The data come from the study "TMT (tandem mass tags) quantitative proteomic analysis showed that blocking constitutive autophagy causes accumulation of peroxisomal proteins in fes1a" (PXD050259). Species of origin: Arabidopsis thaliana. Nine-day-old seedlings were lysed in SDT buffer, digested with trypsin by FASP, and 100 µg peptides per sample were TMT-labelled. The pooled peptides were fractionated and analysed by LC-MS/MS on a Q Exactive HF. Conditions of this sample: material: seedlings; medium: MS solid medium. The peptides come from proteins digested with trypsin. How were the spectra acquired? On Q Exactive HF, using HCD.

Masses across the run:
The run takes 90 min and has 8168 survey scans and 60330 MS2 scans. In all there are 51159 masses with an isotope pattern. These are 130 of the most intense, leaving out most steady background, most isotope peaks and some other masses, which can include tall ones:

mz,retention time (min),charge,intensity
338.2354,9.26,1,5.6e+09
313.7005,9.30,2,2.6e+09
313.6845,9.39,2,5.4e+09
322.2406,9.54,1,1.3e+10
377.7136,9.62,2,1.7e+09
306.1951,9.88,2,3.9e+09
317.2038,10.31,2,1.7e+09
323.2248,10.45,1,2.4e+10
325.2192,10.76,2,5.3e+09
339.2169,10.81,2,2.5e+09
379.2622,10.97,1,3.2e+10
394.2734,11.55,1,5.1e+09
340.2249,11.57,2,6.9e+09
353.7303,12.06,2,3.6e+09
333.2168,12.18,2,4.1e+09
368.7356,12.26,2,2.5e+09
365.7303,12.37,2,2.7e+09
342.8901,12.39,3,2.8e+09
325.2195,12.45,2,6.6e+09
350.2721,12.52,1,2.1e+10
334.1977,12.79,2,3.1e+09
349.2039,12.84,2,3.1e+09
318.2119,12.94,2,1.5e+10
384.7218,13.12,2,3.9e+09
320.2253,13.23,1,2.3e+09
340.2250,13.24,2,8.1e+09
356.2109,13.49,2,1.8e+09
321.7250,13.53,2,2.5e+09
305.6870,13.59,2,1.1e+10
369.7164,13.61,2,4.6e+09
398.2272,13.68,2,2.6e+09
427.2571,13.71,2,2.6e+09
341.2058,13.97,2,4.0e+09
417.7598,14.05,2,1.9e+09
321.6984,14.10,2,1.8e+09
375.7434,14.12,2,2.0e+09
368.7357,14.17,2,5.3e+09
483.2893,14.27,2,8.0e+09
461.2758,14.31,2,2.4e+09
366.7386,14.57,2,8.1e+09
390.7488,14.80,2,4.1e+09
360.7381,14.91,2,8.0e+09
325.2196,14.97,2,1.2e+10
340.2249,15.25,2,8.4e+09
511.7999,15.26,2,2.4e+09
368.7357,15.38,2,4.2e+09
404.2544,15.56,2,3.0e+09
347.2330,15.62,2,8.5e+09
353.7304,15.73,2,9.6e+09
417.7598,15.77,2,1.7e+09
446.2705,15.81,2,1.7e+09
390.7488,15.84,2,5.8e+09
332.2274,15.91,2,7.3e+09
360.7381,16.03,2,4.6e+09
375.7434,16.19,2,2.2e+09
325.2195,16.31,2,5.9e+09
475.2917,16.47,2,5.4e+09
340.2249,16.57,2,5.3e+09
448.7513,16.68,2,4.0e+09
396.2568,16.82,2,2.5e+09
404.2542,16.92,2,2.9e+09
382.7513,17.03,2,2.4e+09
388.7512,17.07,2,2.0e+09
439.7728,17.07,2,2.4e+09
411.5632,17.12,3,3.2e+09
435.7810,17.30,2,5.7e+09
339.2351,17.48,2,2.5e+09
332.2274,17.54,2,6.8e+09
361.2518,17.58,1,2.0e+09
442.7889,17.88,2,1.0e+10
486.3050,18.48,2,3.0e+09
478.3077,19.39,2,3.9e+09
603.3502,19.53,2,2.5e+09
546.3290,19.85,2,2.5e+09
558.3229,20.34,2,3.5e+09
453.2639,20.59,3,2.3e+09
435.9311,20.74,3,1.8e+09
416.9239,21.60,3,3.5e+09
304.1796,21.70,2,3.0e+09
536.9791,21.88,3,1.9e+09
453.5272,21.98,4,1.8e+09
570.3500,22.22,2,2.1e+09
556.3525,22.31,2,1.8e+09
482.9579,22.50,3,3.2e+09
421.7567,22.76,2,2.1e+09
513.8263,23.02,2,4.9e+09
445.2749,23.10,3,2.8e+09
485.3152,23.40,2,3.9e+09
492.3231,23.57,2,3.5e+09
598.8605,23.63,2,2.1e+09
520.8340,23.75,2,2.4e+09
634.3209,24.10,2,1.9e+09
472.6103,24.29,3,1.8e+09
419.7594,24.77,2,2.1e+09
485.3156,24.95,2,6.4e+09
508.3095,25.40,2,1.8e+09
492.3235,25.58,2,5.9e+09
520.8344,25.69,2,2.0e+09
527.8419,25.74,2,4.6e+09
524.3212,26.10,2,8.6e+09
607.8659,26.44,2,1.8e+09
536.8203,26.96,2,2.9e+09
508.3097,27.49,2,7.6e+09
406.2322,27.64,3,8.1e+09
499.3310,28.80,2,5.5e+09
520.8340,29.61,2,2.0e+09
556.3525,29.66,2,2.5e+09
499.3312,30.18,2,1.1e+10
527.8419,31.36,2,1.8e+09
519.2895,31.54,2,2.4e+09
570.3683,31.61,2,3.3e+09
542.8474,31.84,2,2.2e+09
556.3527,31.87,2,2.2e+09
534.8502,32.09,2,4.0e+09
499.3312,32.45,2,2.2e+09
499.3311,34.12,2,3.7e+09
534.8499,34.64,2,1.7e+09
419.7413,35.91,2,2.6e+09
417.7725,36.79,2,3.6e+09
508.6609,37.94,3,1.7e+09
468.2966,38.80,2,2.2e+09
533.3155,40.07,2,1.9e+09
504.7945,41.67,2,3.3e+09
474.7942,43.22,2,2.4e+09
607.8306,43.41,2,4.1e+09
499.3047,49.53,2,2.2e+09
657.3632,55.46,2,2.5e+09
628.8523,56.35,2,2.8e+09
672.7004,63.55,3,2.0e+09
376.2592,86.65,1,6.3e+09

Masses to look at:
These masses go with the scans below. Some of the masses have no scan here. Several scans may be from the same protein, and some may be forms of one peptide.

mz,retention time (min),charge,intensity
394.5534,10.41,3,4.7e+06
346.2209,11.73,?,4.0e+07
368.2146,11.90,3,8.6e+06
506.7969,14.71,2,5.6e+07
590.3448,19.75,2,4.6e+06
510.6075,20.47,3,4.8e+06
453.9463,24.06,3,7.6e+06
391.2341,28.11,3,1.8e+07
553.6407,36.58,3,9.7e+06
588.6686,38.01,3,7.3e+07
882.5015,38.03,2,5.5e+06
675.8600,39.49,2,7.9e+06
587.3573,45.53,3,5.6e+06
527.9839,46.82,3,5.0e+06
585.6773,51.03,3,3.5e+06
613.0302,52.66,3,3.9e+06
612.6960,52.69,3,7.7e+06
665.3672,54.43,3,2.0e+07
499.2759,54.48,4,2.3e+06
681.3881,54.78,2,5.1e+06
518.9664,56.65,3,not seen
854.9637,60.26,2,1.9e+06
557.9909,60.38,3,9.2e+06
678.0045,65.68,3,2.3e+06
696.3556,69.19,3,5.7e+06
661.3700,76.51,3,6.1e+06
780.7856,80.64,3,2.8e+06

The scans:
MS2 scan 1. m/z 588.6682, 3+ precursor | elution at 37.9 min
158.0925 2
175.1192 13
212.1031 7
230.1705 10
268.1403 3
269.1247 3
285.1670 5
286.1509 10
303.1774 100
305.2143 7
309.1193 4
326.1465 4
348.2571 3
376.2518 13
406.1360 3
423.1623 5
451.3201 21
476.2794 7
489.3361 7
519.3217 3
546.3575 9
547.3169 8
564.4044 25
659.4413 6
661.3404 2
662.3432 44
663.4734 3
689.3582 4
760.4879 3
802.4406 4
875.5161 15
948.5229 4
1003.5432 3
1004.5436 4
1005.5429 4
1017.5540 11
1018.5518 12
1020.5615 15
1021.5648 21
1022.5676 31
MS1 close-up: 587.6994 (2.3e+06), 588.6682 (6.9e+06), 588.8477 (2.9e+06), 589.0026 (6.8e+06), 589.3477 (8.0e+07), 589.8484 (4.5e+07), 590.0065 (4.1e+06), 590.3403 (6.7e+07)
Ranking: {"(tmtpro)-GNADPNNNVLK(tmtpro)": "99%"}
From: Glycine dehydrogenase (decarboxylating) 2, mitochondrial (GLDP2, O80988)
Fragment annotation:
m/z 451.3201: y1
m/z 564.4044: y2
m/z 663.4734: y3
m/z 476.2794: b2
m/z 547.3169: b3
m/z 662.3432: b4
m/z 760.4879: y4-NH3
m/z 519.3217: a3
m/z 326.1465: PNN internal
m/z 305.2143: tag ion
Likely co-fragmented peptide: (tmtpro)-AIGLTDQR, 2+, precursor 589.35. Ions: y1 175.1192, y2 303.1774, b2 489.3361, b3 546.3575, b4 659.4413, y6 689.3582, y7 802.4406, b6 875.5161

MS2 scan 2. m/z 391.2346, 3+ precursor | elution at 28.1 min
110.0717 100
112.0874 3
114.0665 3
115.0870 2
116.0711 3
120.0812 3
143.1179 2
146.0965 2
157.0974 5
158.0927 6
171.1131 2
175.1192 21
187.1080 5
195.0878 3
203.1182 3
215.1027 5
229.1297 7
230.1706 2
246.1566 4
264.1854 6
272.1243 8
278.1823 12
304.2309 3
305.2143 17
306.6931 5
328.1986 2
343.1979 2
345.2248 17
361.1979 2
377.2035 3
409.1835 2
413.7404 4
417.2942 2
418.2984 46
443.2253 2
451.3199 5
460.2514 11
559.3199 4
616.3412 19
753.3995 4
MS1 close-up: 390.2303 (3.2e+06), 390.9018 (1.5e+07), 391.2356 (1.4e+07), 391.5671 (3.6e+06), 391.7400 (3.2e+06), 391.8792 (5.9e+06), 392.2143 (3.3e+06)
Ranking: {"(tmtpro)-LHGVDVAR selected as M+1": "99%"}
From: At3g05625 (At3g05625, Q8GUK5)
Fragment annotation:
m/z 175.1192: y1
m/z 246.1566: y2
m/z 345.2248: y3
m/z 460.2514: y4
m/z 559.3199: y5
m/z 616.3412: y6
m/z 753.3995: y7
m/z 377.2035: y7++
m/z 418.2984: b1
m/z 278.1823: b2++
m/z 306.6931: b3++
m/z 413.7404: b5++
m/z 158.0927: y1-NH3
m/z 229.1297: y2-NH3
m/z 328.1986: y3-NH3
m/z 443.2253: y4-NH3
m/z 143.1179: VA-CO internal
m/z 157.0974: GV internal
m/z 171.1131: VA internal
m/z 187.1080: VD-CO internal
m/z 195.0878: HG internal
m/z 215.1027: VD internal
m/z 272.1243: GVD internal
m/z 409.1835: HGVD internal
m/z 110.0717: Imm-H
m/z 112.0874: Imm-R-NH3
m/z 305.2143: tag ion

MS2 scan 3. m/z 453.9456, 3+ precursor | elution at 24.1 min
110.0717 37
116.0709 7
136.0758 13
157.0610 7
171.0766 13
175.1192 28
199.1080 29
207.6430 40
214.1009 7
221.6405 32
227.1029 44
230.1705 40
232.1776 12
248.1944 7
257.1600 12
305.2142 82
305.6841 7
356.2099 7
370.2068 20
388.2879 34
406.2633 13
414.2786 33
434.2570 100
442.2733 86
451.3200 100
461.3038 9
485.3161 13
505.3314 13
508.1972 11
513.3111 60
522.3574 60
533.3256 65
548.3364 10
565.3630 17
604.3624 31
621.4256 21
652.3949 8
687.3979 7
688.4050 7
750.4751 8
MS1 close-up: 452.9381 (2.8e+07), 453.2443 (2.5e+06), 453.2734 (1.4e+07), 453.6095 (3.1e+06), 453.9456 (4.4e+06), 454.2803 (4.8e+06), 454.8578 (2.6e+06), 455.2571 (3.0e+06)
Ranking: {"(tmtpro)-HAPEVAK(tmtpro)": "99%"}
From: Zn-dependent exopeptidases superfamily protein (At1g67420, A0A1P8ASM6)
Fragment annotation:
m/z 451.3200: y1
m/z 522.3574: y2
m/z 621.4256: y3
m/z 750.4751: y4
m/z 442.2733: b1
m/z 221.6405: b1++
m/z 513.3111: b2
m/z 257.1600: b2++
m/z 305.6841: b3++
m/z 370.2068: b4++
m/z 505.3314: y2-NH3
m/z 414.2786: a1
m/z 485.3161: a2
m/z 199.1080: PE-CO internal
m/z 227.1029: PE internal
m/z 110.0717: Imm-H
m/z 305.2142: tag ion

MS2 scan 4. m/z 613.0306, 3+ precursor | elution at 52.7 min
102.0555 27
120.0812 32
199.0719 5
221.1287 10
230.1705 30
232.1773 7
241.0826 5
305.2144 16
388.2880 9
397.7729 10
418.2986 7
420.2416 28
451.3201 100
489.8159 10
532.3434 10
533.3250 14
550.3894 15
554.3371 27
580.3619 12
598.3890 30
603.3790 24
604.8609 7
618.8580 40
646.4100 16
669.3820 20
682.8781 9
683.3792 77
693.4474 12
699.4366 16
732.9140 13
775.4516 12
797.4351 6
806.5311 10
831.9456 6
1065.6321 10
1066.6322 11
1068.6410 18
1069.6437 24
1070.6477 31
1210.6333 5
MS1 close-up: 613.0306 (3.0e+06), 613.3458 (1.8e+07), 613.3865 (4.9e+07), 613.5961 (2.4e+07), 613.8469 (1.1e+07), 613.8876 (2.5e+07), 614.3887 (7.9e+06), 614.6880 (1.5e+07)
Ranking: {"(tmtpro)-INAPSQEEIVK(tmtpro) selected as M+1": "99%"}
From: Replication factor C subunit 3 (RFC3, Q8VXX4)
Fragment annotation:
m/z 451.3201: y1
m/z 550.3894: y2
m/z 418.2986: b1
m/z 532.3434: b2
m/z 603.3790: b3
m/z 102.0555: Imm-E
m/z 305.2144: tag ion

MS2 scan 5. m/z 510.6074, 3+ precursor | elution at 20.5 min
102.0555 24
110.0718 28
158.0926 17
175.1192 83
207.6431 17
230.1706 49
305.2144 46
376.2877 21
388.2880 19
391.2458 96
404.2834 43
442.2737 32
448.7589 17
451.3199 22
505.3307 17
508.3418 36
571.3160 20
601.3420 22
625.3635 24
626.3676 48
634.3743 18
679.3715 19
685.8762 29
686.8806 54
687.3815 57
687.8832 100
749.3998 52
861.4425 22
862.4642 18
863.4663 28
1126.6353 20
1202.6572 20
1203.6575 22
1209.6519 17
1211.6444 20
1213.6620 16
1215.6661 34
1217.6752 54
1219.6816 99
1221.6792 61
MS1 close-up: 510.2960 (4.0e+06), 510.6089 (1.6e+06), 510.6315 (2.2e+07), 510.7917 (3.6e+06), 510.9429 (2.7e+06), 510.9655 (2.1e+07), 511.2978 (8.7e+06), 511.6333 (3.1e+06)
Ranking: {"(tmtpro)-HEQC(cam)YGK(tmtpro)": "90%"}
From: Alpha-L-fucosidase 1 (FUC1, Q8GW72)
Fragment annotation:
m/z 451.3199: y1
m/z 508.3418: y2
m/z 442.2737: b1
m/z 571.3160: b2
m/z 102.0555: Imm-E
m/z 110.0718: Imm-H
m/z 305.2144: tag ion

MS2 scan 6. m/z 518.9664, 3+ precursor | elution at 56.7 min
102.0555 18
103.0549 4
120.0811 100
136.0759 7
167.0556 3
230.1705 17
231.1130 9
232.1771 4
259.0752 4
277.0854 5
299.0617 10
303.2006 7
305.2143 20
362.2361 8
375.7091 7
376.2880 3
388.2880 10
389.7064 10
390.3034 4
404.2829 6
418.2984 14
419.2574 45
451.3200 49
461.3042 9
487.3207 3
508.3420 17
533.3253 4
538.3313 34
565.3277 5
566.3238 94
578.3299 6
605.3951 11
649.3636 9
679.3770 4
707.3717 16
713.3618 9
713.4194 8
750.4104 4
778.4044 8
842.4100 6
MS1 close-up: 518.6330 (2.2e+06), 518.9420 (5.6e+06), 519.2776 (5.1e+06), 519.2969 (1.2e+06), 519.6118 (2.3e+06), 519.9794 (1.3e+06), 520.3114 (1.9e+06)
Ranking: {"(tmtpro)-LC(cam)ELEPGK(tmtpro) selected as M+1": "99%"}
From: Synaptotagmin-5 (SYT5, Q8L706)
Fragment annotation:
m/z 451.3200: y1
m/z 508.3420: y2
m/z 605.3951: y3
m/z 303.2006: y3++
m/z 418.2984: b1
m/z 578.3299: b2
m/z 707.3717: b3
m/z 390.3034: a1
m/z 679.3770: a3
m/z 102.0555: Imm-E
m/z 305.2143: tag ion

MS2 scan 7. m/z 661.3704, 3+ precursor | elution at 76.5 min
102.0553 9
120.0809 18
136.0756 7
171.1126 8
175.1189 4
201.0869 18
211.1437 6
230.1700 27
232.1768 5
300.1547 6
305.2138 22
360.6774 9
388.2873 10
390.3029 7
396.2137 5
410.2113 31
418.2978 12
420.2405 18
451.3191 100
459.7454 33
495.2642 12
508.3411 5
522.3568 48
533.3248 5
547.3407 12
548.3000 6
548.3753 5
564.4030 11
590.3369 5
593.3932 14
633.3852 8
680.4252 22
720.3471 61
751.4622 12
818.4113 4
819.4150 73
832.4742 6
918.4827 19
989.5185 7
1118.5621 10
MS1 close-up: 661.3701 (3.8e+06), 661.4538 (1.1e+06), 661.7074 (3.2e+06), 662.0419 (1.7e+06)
Ranking: {"(tmtpro)-N(deam)GAGDVVAELASAAK(tmtpro)": "99%"}
From: Alpha-L-fucosidase 1 (FUC1, Q8GW72)
Fragment annotation:
m/z 451.3191: y1
m/z 522.3568: y2
m/z 593.3932: y3
m/z 680.4252: y4
m/z 751.4622: y5
m/z 420.2405: b1
m/z 548.3000: b3
m/z 720.3471: b5
m/z 819.4150: b6
m/z 918.4827: b7
m/z 989.5185: b8
m/z 1118.5621: b9
m/z 171.1126: VA internal
m/z 201.0869: AE internal
m/z 300.1547: VAE internal
m/z 102.0553: Imm-E
m/z 305.2138: tag ion

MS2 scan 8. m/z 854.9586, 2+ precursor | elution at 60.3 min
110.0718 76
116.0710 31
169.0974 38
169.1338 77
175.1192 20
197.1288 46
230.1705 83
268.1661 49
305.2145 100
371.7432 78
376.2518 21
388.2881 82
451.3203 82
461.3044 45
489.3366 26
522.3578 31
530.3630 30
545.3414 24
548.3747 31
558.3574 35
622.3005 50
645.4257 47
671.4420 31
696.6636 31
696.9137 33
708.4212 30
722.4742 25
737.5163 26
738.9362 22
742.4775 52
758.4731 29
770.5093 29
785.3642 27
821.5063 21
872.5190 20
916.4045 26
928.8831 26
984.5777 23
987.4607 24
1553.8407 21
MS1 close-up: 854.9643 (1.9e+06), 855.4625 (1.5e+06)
Ranking: {"(tmtpro)-SDDYMASLAK(tmtpro)": "99%"}
From: At3g05625 (At3g05625, Q8GUK5)
Fragment annotation:
m/z 451.3203: y1
m/z 522.3578: y2
m/z 722.4742: y4
m/z 622.3005: b3
m/z 785.3642: b4
m/z 916.4045: b5
m/z 305.2145: tag ion

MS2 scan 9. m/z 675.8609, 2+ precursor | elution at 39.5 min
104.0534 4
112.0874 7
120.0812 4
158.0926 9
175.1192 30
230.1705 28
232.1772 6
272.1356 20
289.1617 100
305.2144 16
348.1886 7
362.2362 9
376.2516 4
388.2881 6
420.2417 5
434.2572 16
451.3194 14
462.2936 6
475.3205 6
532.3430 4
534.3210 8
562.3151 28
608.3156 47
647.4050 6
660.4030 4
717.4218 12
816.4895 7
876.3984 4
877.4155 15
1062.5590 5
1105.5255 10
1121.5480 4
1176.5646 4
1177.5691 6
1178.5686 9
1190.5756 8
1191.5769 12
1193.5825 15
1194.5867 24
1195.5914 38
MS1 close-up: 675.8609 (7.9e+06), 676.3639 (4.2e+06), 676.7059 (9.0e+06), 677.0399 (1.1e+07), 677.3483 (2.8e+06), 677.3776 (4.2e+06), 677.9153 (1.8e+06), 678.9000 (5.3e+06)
Ranking: {"(tmtpro)-GLGQGVMDNR": "99%"}
From: Alpha-mannosidase 2 (GMII, Q9LFR0)
Fragment annotation:
m/z 175.1192: y1
m/z 289.1617: y2
m/z 876.3984: y8
m/z 362.2362: b1
m/z 475.3205: b2
m/z 532.3430: b3
m/z 660.4030: b4
m/z 717.4218: b5
m/z 816.4895: b6
m/z 1062.5590: b8
m/z 158.0926: y1-NH3
m/z 272.1356: y2-NH3
m/z 104.0534: Imm-M
m/z 112.0874: Imm-R-NH3
m/z 305.2144: tag ion

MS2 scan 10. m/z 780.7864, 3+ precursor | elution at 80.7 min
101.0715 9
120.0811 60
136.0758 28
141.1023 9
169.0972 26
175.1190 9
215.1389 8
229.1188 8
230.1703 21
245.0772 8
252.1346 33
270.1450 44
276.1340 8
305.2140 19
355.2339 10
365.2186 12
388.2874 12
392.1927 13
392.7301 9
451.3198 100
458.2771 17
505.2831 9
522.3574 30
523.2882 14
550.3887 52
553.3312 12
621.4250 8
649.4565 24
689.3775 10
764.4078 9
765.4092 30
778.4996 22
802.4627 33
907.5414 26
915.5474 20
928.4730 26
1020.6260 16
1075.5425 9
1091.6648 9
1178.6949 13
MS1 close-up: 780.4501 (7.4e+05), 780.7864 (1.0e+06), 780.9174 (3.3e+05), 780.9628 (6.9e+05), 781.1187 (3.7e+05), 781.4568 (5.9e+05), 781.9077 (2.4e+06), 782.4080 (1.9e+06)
Ranking: {"(tmtpro)-EAPSIIFIDEIDAVAK(tmtpro) selected as M+1": "90%"}
From: ATP-dependent zinc metalloprotease FTSH 9, chloroplastic (FTSH9, Q9FIM2) (or a close relative)
Fragment annotation:
m/z 451.3198: y1
m/z 522.3574: y2
m/z 621.4250: y3
m/z 689.3775: b4
m/z 802.4627: b5
m/z 915.5474: b6
m/z 120.0811: Imm-F
m/z 305.2140: tag ion

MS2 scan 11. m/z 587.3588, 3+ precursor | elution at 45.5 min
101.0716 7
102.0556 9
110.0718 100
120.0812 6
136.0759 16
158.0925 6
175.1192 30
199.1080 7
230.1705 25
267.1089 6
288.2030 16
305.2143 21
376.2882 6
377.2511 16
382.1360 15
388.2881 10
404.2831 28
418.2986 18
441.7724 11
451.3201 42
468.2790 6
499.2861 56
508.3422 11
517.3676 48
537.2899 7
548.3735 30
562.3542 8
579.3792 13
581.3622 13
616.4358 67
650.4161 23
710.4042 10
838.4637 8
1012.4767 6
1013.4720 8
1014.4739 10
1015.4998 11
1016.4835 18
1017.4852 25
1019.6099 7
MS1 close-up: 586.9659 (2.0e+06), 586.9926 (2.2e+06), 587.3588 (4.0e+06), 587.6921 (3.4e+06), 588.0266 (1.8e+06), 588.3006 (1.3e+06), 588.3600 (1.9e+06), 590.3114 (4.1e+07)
Ranking: {"(tmtpro)-VIVHEDIAQK(tmtpro)": "99%"}
From: Replication factor C subunit 3 (RFC3, Q8VXX4)
Fragment annotation:
m/z 451.3201: y1
m/z 579.3792: y2
m/z 650.4161: y3
m/z 404.2831: b1
m/z 517.3676: b2
m/z 616.4358: b3
m/z 377.2511: b4++
m/z 441.7724: b5++
m/z 499.2861: b6++
m/z 562.3542: y2-NH3
m/z 376.2882: a1
m/z 267.1089: HE internal
m/z 382.1360: HED internal
m/z 101.0716: Imm-Q
m/z 102.0556: Imm-E
m/z 110.0718: Imm-H
m/z 305.2143: tag ion

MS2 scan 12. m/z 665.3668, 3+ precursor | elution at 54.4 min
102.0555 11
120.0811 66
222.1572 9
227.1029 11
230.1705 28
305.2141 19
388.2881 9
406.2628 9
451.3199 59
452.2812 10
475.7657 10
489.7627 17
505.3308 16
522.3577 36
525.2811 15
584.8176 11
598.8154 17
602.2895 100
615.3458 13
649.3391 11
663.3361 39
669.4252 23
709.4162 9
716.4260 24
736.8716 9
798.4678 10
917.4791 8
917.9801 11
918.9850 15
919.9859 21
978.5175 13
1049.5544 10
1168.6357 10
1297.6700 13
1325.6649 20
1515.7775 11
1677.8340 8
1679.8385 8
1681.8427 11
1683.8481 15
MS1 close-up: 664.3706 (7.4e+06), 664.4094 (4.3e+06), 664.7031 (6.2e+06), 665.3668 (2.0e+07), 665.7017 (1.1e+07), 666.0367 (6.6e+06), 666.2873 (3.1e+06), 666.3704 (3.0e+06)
Ranking: {"(tmtpro)-TRAESEAFEFAK(tmtpro)": "99%"}
From: NAD(P)-binding Rossmann-fold superfamily protein (CRL1, O22809)
Fragment annotation:
m/z 451.3199: y1
m/z 522.3577: y2
m/z 669.4252: y3
m/z 798.4678: y4
m/z 406.2628: b1
m/z 978.5175: b6
m/z 489.7627: b6++
m/z 1049.5544: b7
m/z 525.2811: b7++
m/z 598.8154: b8++
m/z 1325.6649: b9
m/z 663.3361: b9++
m/z 736.8716: b10++
m/z 505.3308: y2-NH3
m/z 1297.6700: a9
m/z 102.0555: Imm-E
m/z 120.0811: Imm-F
m/z 305.2141: tag ion

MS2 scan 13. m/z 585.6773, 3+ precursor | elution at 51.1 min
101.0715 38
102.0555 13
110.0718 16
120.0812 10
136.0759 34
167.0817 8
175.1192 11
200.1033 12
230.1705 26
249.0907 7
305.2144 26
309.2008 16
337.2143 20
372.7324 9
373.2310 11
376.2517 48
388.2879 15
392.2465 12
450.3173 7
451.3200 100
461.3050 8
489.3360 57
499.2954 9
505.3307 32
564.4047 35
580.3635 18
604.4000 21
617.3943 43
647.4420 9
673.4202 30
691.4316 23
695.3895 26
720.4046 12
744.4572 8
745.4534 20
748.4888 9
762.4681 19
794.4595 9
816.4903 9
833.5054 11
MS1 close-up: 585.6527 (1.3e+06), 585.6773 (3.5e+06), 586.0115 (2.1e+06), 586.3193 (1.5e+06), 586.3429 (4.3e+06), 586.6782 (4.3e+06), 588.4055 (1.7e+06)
Ranking: {"(tmtpro)-SIVSAAQVDEK(tmtpro)": "99%"}
From: Disease resistance protein RLM3 (RLM3, Q9FT77)
Fragment annotation:
m/z 451.3200: y1
m/z 580.3635: y2
m/z 695.3895: y3
m/z 794.4595: y4
m/z 392.2465: b1
m/z 505.3307: b2
m/z 604.4000: b3
m/z 691.4316: b4
m/z 762.4681: b5
m/z 833.5054: b6
m/z 673.4202: b4-H2O
m/z 744.4572: b5-H2O
m/z 101.0715: Imm-Q
m/z 102.0555: Imm-E
m/z 305.2144: tag ion

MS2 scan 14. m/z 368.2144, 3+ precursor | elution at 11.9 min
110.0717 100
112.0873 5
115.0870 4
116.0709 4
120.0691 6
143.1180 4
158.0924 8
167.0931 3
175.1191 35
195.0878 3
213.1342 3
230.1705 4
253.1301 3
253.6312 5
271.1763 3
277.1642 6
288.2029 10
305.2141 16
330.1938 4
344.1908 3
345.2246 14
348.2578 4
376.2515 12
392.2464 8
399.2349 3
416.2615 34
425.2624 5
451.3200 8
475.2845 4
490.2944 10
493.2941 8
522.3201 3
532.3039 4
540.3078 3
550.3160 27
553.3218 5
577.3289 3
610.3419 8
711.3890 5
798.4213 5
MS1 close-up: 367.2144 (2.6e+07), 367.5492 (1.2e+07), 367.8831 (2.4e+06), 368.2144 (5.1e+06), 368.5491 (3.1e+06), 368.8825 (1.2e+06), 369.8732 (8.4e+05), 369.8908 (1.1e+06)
Ranking: {"(tmtpro)-STGHAGIR": "99%"}
From: Tryptophan aminotransferase-related protein 2 (TAR2, Q94A02)
Fragment annotation:
m/z 175.1191: y1
m/z 288.2029: y2
m/z 345.2246: y3
m/z 416.2615: y4
m/z 553.3218: y5
m/z 277.1642: y5++
m/z 610.3419: y6
m/z 711.3890: y7
m/z 392.2464: b1
m/z 493.2941: b2
m/z 550.3160: b3
m/z 344.1908: b4++
m/z 158.0924: y1-NH3
m/z 271.1763: y2-NH3
m/z 399.2349: y4-NH3
m/z 475.2845: b2-H2O
m/z 532.3039: b3-H2O
m/z 522.3201: a3
m/z 167.0931: GH-CO internal
m/z 195.0878: GH internal
m/z 110.0717: Imm-H
m/z 112.0873: Imm-R-NH3
m/z 305.2141: tag ion

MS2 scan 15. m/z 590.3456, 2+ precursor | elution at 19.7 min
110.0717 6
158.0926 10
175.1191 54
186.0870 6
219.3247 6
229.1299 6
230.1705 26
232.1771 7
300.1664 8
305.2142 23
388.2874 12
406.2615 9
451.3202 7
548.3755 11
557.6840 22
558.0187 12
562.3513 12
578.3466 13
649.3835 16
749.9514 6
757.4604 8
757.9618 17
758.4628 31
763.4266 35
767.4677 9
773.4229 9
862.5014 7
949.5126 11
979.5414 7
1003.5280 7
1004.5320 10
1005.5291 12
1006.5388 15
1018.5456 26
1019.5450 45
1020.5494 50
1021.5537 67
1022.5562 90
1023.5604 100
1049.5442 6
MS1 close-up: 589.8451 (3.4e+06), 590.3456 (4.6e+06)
Ranking: {"(tmtpro)-TTAANVAAR selected as M+1": "99%"}
From: Transcription initiation factor TFIID subunit 4b (TAF4B, F4K4L7)
Fragment annotation:
m/z 175.1191: y1
m/z 773.4229: y8
m/z 406.2615: b1
m/z 578.3466: b3
m/z 649.3835: b4
m/z 763.4266: b5
m/z 862.5014: b6
m/z 158.0926: y1-NH3
m/z 229.1299: y2-NH3
m/z 300.1664: y3-NH3
m/z 305.2142: tag ion

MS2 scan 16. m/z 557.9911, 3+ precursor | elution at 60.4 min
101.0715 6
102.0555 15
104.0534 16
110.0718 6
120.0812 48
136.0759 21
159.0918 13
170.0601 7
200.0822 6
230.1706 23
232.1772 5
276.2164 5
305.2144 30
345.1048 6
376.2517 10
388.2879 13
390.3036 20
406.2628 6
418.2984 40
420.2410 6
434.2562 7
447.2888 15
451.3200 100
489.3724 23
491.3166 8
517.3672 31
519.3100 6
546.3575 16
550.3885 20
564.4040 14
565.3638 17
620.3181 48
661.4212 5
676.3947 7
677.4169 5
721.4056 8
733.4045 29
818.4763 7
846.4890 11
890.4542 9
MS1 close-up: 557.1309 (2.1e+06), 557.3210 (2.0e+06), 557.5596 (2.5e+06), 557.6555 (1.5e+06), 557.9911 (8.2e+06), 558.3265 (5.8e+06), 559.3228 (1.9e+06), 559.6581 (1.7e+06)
Ranking: {"(tmtpro)-AAVGGDDAFLK(tmtpro)": "99%"}
From: Transcription initiation factor TFIID subunit 4b (TAF4B, F4K4L7)
Fragment annotation:
m/z 451.3200: y1
m/z 564.4040: y2
m/z 376.2517: b1
m/z 447.2888: b2
m/z 546.3575: b3
m/z 890.4542: b7
m/z 345.1048: GGDD internal
m/z 120.0812: Imm-F
m/z 305.2144: tag ion

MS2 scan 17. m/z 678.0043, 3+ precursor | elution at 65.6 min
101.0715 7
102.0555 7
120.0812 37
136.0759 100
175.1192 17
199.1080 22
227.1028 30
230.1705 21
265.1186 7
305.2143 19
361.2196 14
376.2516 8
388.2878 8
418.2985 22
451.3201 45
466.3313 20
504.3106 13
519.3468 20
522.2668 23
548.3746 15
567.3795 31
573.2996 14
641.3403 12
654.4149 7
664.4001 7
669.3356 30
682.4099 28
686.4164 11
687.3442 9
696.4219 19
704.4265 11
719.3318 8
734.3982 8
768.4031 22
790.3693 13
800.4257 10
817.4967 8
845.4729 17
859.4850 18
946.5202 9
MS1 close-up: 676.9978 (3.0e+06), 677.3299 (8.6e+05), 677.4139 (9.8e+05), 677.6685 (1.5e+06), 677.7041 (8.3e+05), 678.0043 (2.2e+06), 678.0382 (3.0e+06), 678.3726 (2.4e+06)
Ranking: {"(tmtpro)-GC(cam)FVYANDLNPDSVR selected as M+1": "98%"}
From: tRNA (guanine(37)-N(1))-methyltransferase 1 (At3g56120, Q93YU6)
Fragment annotation:
m/z 175.1192: y1
m/z 361.2196: y3
m/z 573.2996: y5
m/z 687.3442: y6
m/z 800.4257: y7
m/z 522.2668: b2
m/z 669.3356: b3
m/z 768.4031: b4
m/z 641.3403: a3
m/z 120.0812: Imm-F
m/z 136.0759: Imm-Y
m/z 305.2143: tag ion

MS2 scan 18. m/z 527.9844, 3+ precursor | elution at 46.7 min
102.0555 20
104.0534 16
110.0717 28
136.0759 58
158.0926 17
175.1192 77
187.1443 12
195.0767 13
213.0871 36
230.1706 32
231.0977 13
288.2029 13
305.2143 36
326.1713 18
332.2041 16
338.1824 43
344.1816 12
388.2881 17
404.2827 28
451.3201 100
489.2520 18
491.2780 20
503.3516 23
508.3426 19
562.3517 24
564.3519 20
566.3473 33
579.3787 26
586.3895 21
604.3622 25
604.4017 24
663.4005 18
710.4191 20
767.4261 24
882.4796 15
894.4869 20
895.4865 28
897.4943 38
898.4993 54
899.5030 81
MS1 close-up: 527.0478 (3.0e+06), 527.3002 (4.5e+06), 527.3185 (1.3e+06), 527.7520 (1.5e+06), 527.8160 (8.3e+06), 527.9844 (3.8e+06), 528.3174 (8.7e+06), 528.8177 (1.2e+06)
Ranking: {"(tmtpro)-VVTVESPDK(tmtpro)": "99%"}
From: ATP-dependent zinc metalloprotease FTSH 9, chloroplastic (FTSH9, Q9FIM2)
Fragment annotation:
m/z 451.3201: y1
m/z 566.3473: y2
m/z 663.4005: y3
m/z 332.2041: y3++
m/z 404.2827: b1
m/z 503.3516: b2
m/z 604.4017: b3
m/z 586.3895: b3-H2O
m/z 102.0555: Imm-E
m/z 305.2143: tag ion

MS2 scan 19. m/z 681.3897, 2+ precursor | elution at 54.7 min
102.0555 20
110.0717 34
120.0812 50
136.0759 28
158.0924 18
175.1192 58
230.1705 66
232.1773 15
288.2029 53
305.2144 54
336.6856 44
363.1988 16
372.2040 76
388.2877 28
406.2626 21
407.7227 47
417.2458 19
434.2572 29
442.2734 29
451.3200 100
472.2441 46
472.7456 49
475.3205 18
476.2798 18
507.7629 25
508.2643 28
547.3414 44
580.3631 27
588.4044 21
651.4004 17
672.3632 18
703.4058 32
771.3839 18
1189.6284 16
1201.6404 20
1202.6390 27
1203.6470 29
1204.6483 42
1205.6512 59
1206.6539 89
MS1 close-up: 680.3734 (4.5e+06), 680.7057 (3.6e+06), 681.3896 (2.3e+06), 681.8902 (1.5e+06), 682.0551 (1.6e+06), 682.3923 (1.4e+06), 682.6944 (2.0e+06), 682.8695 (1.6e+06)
Ranking: {"(tmtpro)-GNINIEELR": "90%"}
From: Glycine dehydrogenase (decarboxylating) 2, mitochondrial (GLDP2, O80988)
Fragment annotation:
m/z 175.1192: y1
m/z 288.2029: y2
m/z 417.2458: y3
m/z 476.2798: b2
m/z 703.4058: b4
m/z 158.0924: y1-NH3
m/z 102.0555: Imm-E
m/z 305.2144: tag ion

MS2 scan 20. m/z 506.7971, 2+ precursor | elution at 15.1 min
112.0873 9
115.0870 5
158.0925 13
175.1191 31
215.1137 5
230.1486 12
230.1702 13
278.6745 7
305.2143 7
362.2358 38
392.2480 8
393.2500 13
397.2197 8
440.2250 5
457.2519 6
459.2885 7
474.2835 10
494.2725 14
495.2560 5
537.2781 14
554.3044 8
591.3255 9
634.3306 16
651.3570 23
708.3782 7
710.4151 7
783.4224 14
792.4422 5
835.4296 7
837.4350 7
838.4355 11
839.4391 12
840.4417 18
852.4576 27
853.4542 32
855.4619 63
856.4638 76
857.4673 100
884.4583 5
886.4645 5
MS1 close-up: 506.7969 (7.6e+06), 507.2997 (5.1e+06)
Ranking: {"(tmtpro)-GPPPGAGR": "99%"}
From: Serine/arginine-rich splicing factor RS2Z33 (RS2Z33, Q8VYA5)
Fragment annotation:
m/z 175.1191: y1
m/z 457.2519: y5
m/z 554.3044: y6
m/z 651.3570: y7
m/z 362.2358: b1
m/z 459.2885: b2
m/z 710.4151: b5
m/z 158.0925: y1-NH3
m/z 215.1137: y2-NH3
m/z 440.2250: y5-NH3
m/z 537.2781: y6-NH3
m/z 634.3306: y7-NH3
m/z 112.0873: Imm-R-NH3
m/z 305.2143: tag ion

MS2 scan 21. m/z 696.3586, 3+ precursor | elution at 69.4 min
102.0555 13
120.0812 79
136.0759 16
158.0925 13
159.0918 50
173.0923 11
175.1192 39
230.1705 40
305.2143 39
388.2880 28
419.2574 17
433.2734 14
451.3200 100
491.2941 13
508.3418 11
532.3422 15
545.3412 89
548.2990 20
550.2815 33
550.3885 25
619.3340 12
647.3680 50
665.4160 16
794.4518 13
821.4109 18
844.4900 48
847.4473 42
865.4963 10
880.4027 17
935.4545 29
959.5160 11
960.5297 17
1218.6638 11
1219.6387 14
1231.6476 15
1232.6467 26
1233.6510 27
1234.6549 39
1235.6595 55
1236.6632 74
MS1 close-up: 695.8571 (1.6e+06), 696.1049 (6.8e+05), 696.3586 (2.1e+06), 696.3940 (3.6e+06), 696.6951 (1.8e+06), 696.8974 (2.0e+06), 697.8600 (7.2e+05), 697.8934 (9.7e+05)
Ranking: {"(tmtpro)-WGGTDNWTAEDVK(tmtpro)": "99%"}
From: MA3 DOMAIN-CONTAINING TRANSLATION REGULATORY FACTOR 2 (MRF2, O80548)
Fragment annotation:
m/z 451.3200: y1
m/z 550.3885: y2
m/z 665.4160: y3
m/z 794.4518: y4
m/z 865.4963: y5
m/z 491.2941: b1
m/z 821.4109: b5
m/z 935.4545: b6
m/z 102.0555: Imm-E
m/z 159.0918: Imm-W
m/z 305.2143: tag ion
Likely co-fragmented peptide: (tmtpro)-QDALDLISGR, 2+, precursor 696.39. Ions: y1 175.1192, y5 545.3412, b2 548.2990, b3 619.3340, y8 844.4900, b5 847.4473, y9 959.5160, b6 960.5297

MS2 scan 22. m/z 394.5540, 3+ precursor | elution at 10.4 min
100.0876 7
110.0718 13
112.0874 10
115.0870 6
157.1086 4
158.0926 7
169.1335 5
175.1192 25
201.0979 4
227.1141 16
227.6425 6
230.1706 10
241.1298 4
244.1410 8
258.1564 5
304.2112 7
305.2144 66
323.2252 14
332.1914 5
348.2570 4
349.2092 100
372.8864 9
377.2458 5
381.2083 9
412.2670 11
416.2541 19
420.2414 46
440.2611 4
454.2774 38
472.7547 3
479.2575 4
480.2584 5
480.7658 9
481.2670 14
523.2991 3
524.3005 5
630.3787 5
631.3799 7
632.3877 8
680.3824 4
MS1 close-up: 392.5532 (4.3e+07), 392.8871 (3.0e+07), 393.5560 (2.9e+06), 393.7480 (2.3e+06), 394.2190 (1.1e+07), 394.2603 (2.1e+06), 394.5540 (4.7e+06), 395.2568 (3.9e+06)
Ranking: {"(tmtpro)-DSRPVM(ox)R selected as M+1": "90%"}
From: At3g05625 (At3g05625, Q8GUK5)
Fragment annotation:
m/z 175.1192: y1
m/z 381.2083: y6++
m/z 420.2414: b1
m/z 332.1914: b3++
m/z 157.1086: y1-H2O
m/z 158.0926: y1-NH3
m/z 258.1564: y2-CH4SO
m/z 454.2774: y4-CH4SO
m/z 349.2092: y6-CH4SO++
m/z 372.8864: parent-CH4SO+++
m/z 112.0874: Imm-R-NH3
m/z 305.2144: tag ion

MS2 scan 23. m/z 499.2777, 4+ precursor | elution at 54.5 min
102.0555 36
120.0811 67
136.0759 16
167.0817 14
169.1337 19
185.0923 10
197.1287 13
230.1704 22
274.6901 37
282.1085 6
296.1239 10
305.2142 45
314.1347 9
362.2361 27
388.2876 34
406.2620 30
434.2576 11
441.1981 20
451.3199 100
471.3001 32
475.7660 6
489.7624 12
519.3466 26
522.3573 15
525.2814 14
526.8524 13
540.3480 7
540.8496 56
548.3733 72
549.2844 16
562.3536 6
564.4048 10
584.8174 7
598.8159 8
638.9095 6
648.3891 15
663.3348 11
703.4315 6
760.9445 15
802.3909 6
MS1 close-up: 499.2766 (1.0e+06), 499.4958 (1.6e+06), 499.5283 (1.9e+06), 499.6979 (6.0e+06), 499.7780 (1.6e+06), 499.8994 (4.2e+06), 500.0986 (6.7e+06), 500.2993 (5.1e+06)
Same neutral mass as scan 12, at another charge and at about the same time. The peaks in common include scan 12's b1, b6++, b7++, b8++, b9++, y1 and y2.
Ranking: {"(tmtpro)-TRAESEAFEFAK(tmtpro)": "99%"}
From: NAD(P)-binding Rossmann-fold superfamily protein (CRL1, O22809)
Fragment annotation:
m/z 451.3199: y1
m/z 522.3573: y2
m/z 406.2620: b1
m/z 489.7624: b6++
m/z 525.2814: b7++
m/z 598.8159: b8++
m/z 663.3348: b9++
m/z 102.0555: Imm-E
m/z 120.0811: Imm-F
m/z 305.2142: tag ion

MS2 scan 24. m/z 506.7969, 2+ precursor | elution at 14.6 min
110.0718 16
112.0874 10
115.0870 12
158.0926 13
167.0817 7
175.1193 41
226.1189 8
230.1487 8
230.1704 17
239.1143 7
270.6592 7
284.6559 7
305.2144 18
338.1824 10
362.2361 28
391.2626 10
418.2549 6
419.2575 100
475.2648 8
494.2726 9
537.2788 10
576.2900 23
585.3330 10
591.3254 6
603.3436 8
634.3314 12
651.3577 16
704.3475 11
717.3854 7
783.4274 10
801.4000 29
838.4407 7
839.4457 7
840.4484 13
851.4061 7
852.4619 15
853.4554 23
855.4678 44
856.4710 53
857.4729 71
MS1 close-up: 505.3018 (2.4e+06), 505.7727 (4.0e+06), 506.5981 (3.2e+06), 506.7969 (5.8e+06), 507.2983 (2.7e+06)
Same precursor as scan 20. Recurring here: that scan's b1, y1 and y7.
Ranking: {"(tmtpro)-GPPPGAGR": "90%"}
From: Serine/arginine-rich splicing factor RS2Z33 (RS2Z33, Q8VYA5)
Fragment annotation:
m/z 175.1193: y1
m/z 651.3577: y7
m/z 362.2361: b1
m/z 158.0926: y1-NH3
m/z 537.2788: y6-NH3
m/z 634.3314: y7-NH3
m/z 112.0874: Imm-R-NH3
m/z 305.2144: tag ion

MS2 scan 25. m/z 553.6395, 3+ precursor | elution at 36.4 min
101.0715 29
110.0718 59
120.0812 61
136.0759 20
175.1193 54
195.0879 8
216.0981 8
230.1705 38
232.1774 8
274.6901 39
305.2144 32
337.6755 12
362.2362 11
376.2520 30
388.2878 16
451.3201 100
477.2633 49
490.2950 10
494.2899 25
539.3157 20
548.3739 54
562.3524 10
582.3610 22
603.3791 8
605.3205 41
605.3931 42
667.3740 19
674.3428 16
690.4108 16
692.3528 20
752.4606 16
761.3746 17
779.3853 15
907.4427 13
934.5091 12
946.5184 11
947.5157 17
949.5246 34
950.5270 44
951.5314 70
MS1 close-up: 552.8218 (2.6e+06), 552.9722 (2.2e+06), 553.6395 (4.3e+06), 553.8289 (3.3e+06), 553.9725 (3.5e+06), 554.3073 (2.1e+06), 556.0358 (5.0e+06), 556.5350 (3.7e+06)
Ranking: {"(tmtpro)-GDQSSQFGPK(tmtpro)": "99%"}
From: Alpha-L-fucosidase 1 (FUC1, Q8GW72)
Fragment annotation:
m/z 451.3201: y1
m/z 548.3739: y2
m/z 274.6901: y2++
m/z 605.3931: y3
m/z 752.4606: y4
m/z 362.2362: b1
m/z 477.2633: b2
m/z 605.3205: b3
m/z 692.3528: b4
m/z 779.3853: b5
m/z 907.4427: b6
m/z 950.5270: y6-NH3
m/z 674.3428: b4-H2O
m/z 761.3746: b5-H2O
m/z 216.0981: QS internal
m/z 101.0715: Imm-Q
m/z 120.0812: Imm-F
m/z 305.2144: tag ion

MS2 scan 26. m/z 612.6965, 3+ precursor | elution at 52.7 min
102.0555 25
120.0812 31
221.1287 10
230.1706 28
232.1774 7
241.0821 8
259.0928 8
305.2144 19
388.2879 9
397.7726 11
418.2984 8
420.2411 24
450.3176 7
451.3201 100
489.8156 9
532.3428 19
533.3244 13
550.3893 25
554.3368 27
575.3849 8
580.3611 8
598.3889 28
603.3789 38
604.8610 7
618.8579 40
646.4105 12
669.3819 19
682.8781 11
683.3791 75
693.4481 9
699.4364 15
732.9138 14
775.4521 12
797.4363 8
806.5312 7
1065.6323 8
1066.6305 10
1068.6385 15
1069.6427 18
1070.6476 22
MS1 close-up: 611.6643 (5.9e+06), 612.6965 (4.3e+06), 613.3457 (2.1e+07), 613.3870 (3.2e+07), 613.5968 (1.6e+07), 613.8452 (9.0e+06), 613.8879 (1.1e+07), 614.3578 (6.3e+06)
Ranking: {"(tmtpro)-INAPSQEEIVK(tmtpro)": "99%"}
From: Replication factor C subunit 3 (RFC3, Q8VXX4)
Fragment annotation:
m/z 451.3201: y1
m/z 550.3893: y2
m/z 418.2984: b1
m/z 532.3428: b2
m/z 603.3789: b3
m/z 575.3849: a3
m/z 102.0555: Imm-E
m/z 305.2144: tag ion

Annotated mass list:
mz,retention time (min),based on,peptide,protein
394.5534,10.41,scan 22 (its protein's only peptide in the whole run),(tmtpro)-DSRPVM(ox)R selected as M+1,At3g05625 (Q8GUK5) (rests on one peptide)
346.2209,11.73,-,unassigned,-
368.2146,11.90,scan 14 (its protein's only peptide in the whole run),(tmtpro)-STGHAGIR,TAR2 (rests on one peptide)
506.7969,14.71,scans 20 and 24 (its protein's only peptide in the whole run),(tmtpro)-GPPPGAGR,RS2Z33 (rests on one peptide)
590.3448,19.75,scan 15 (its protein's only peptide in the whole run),(tmtpro)-TTAANVAAR selected as M+1,TAF4B (rests on one peptide)
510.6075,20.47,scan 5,(tmtpro)-HEQC(cam)YGK(tmtpro),FUC1
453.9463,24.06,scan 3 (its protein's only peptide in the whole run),(tmtpro)-HAPEVAK(tmtpro),Zn-dependent exopeptidases superfamily protein (A0A1P8ASM6) (rests on one peptide)
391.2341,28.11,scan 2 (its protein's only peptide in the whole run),(tmtpro)-LHGVDVAR selected as M+1,At3g05625 (Q8GUK5) (rests on one peptide)
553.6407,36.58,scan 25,(tmtpro)-GDQSSQFGPK(tmtpro),FUC1
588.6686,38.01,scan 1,(tmtpro)-GNADPNNNVLK(tmtpro),GLDP2
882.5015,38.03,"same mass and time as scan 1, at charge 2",(tmtpro)-GNADPNNNVLK(tmtpro),GLDP2
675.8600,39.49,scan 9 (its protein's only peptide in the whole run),(tmtpro)-GLGQGVMDNR,GMII (rests on one peptide)
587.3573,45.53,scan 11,(tmtpro)-VIVHEDIAQK(tmtpro),RFC3
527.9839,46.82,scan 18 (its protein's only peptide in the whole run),(tmtpro)-VVTVESPDK(tmtpro),FTSH9 (rests on one peptide)
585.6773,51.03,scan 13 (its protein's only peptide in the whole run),(tmtpro)-SIVSAAQVDEK(tmtpro),RLM3 (rests on one peptide)
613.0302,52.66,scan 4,(tmtpro)-INAPSQEEIVK(tmtpro) selected as M+1,RFC3
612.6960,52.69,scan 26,(tmtpro)-INAPSQEEIVK(tmtpro),RFC3
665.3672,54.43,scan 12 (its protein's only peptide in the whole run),(tmtpro)-TRAESEAFEFAK(tmtpro),CRL1 (rests on one peptide)
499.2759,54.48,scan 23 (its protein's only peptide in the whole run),(tmtpro)-TRAESEAFEFAK(tmtpro),CRL1 (rests on one peptide)
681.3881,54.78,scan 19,(tmtpro)-GNINIEELR,GLDP2
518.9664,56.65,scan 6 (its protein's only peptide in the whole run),(tmtpro)-LC(cam)ELEPGK(tmtpro) selected as M+1,SYT5 (rests on one peptide)
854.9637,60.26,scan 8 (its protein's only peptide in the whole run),(tmtpro)-SDDYMASLAK(tmtpro),At3g05625 (Q8GUK5) (rests on one peptide)
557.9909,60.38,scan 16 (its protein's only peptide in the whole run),(tmtpro)-AAVGGDDAFLK(tmtpro),TAF4B (rests on one peptide)
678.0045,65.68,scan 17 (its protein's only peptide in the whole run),(tmtpro)-GC(cam)FVYANDLNPDSVR selected as M+1,At3g56120 (rests on one peptide)
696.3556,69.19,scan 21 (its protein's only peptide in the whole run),(tmtpro)-WGGTDNWTAEDVK(tmtpro),MRF2 (rests on one peptide)
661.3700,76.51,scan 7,(tmtpro)-N(deam)GAGDVVAELASAAK(tmtpro),FUC1
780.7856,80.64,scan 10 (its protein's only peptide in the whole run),(tmtpro)-EAPSIIFIDEIDAVAK(tmtpro) selected as M+1,FTSH9 (or a close relative) (rests on one peptide)

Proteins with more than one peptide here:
- Scans 1 and 19: 2 peptides of Glycine dehydrogenase (decarboxylating) 2, mitochondrial (GLDP2, O80988). These scans cover residues 700-708 and 965-975 of its 1044 residues.
- Scans 2, 8 and 22: 3 peptides of At3g05625 (At3g05625, Q8GUK5). These scans cover residues 150-157, 166-172 and 235-244 of its 257 residues.
- Scans 4, 11 and 26: 2 peptides of Replication factor C subunit 3 (RFC3, Q8VXX4). These scans cover residues 15-24 and 186-196 of its 354 residues.
- Scans 5, 7 and 25: 3 peptides of Alpha-L-fucosidase 1 (FUC1, Q8GW72). These scans cover residues 127-141, 157-163 and 361-370 of its 506 residues.
- Scans 10 and 18: 2 peptides of ATP-dependent zinc metalloprotease FTSH 9, chloroplastic (FTSH9, Q9FIM2). These scans cover residues 420-435 and 494-502 of its 806 residues. 1 of the peptides could also come from a close relative.
- Scans 15 and 16: 2 peptides of Transcription initiation factor TFIID subunit 4b (TAF4B, F4K4L7). These scans cover residues 713-732 of its 852 residues.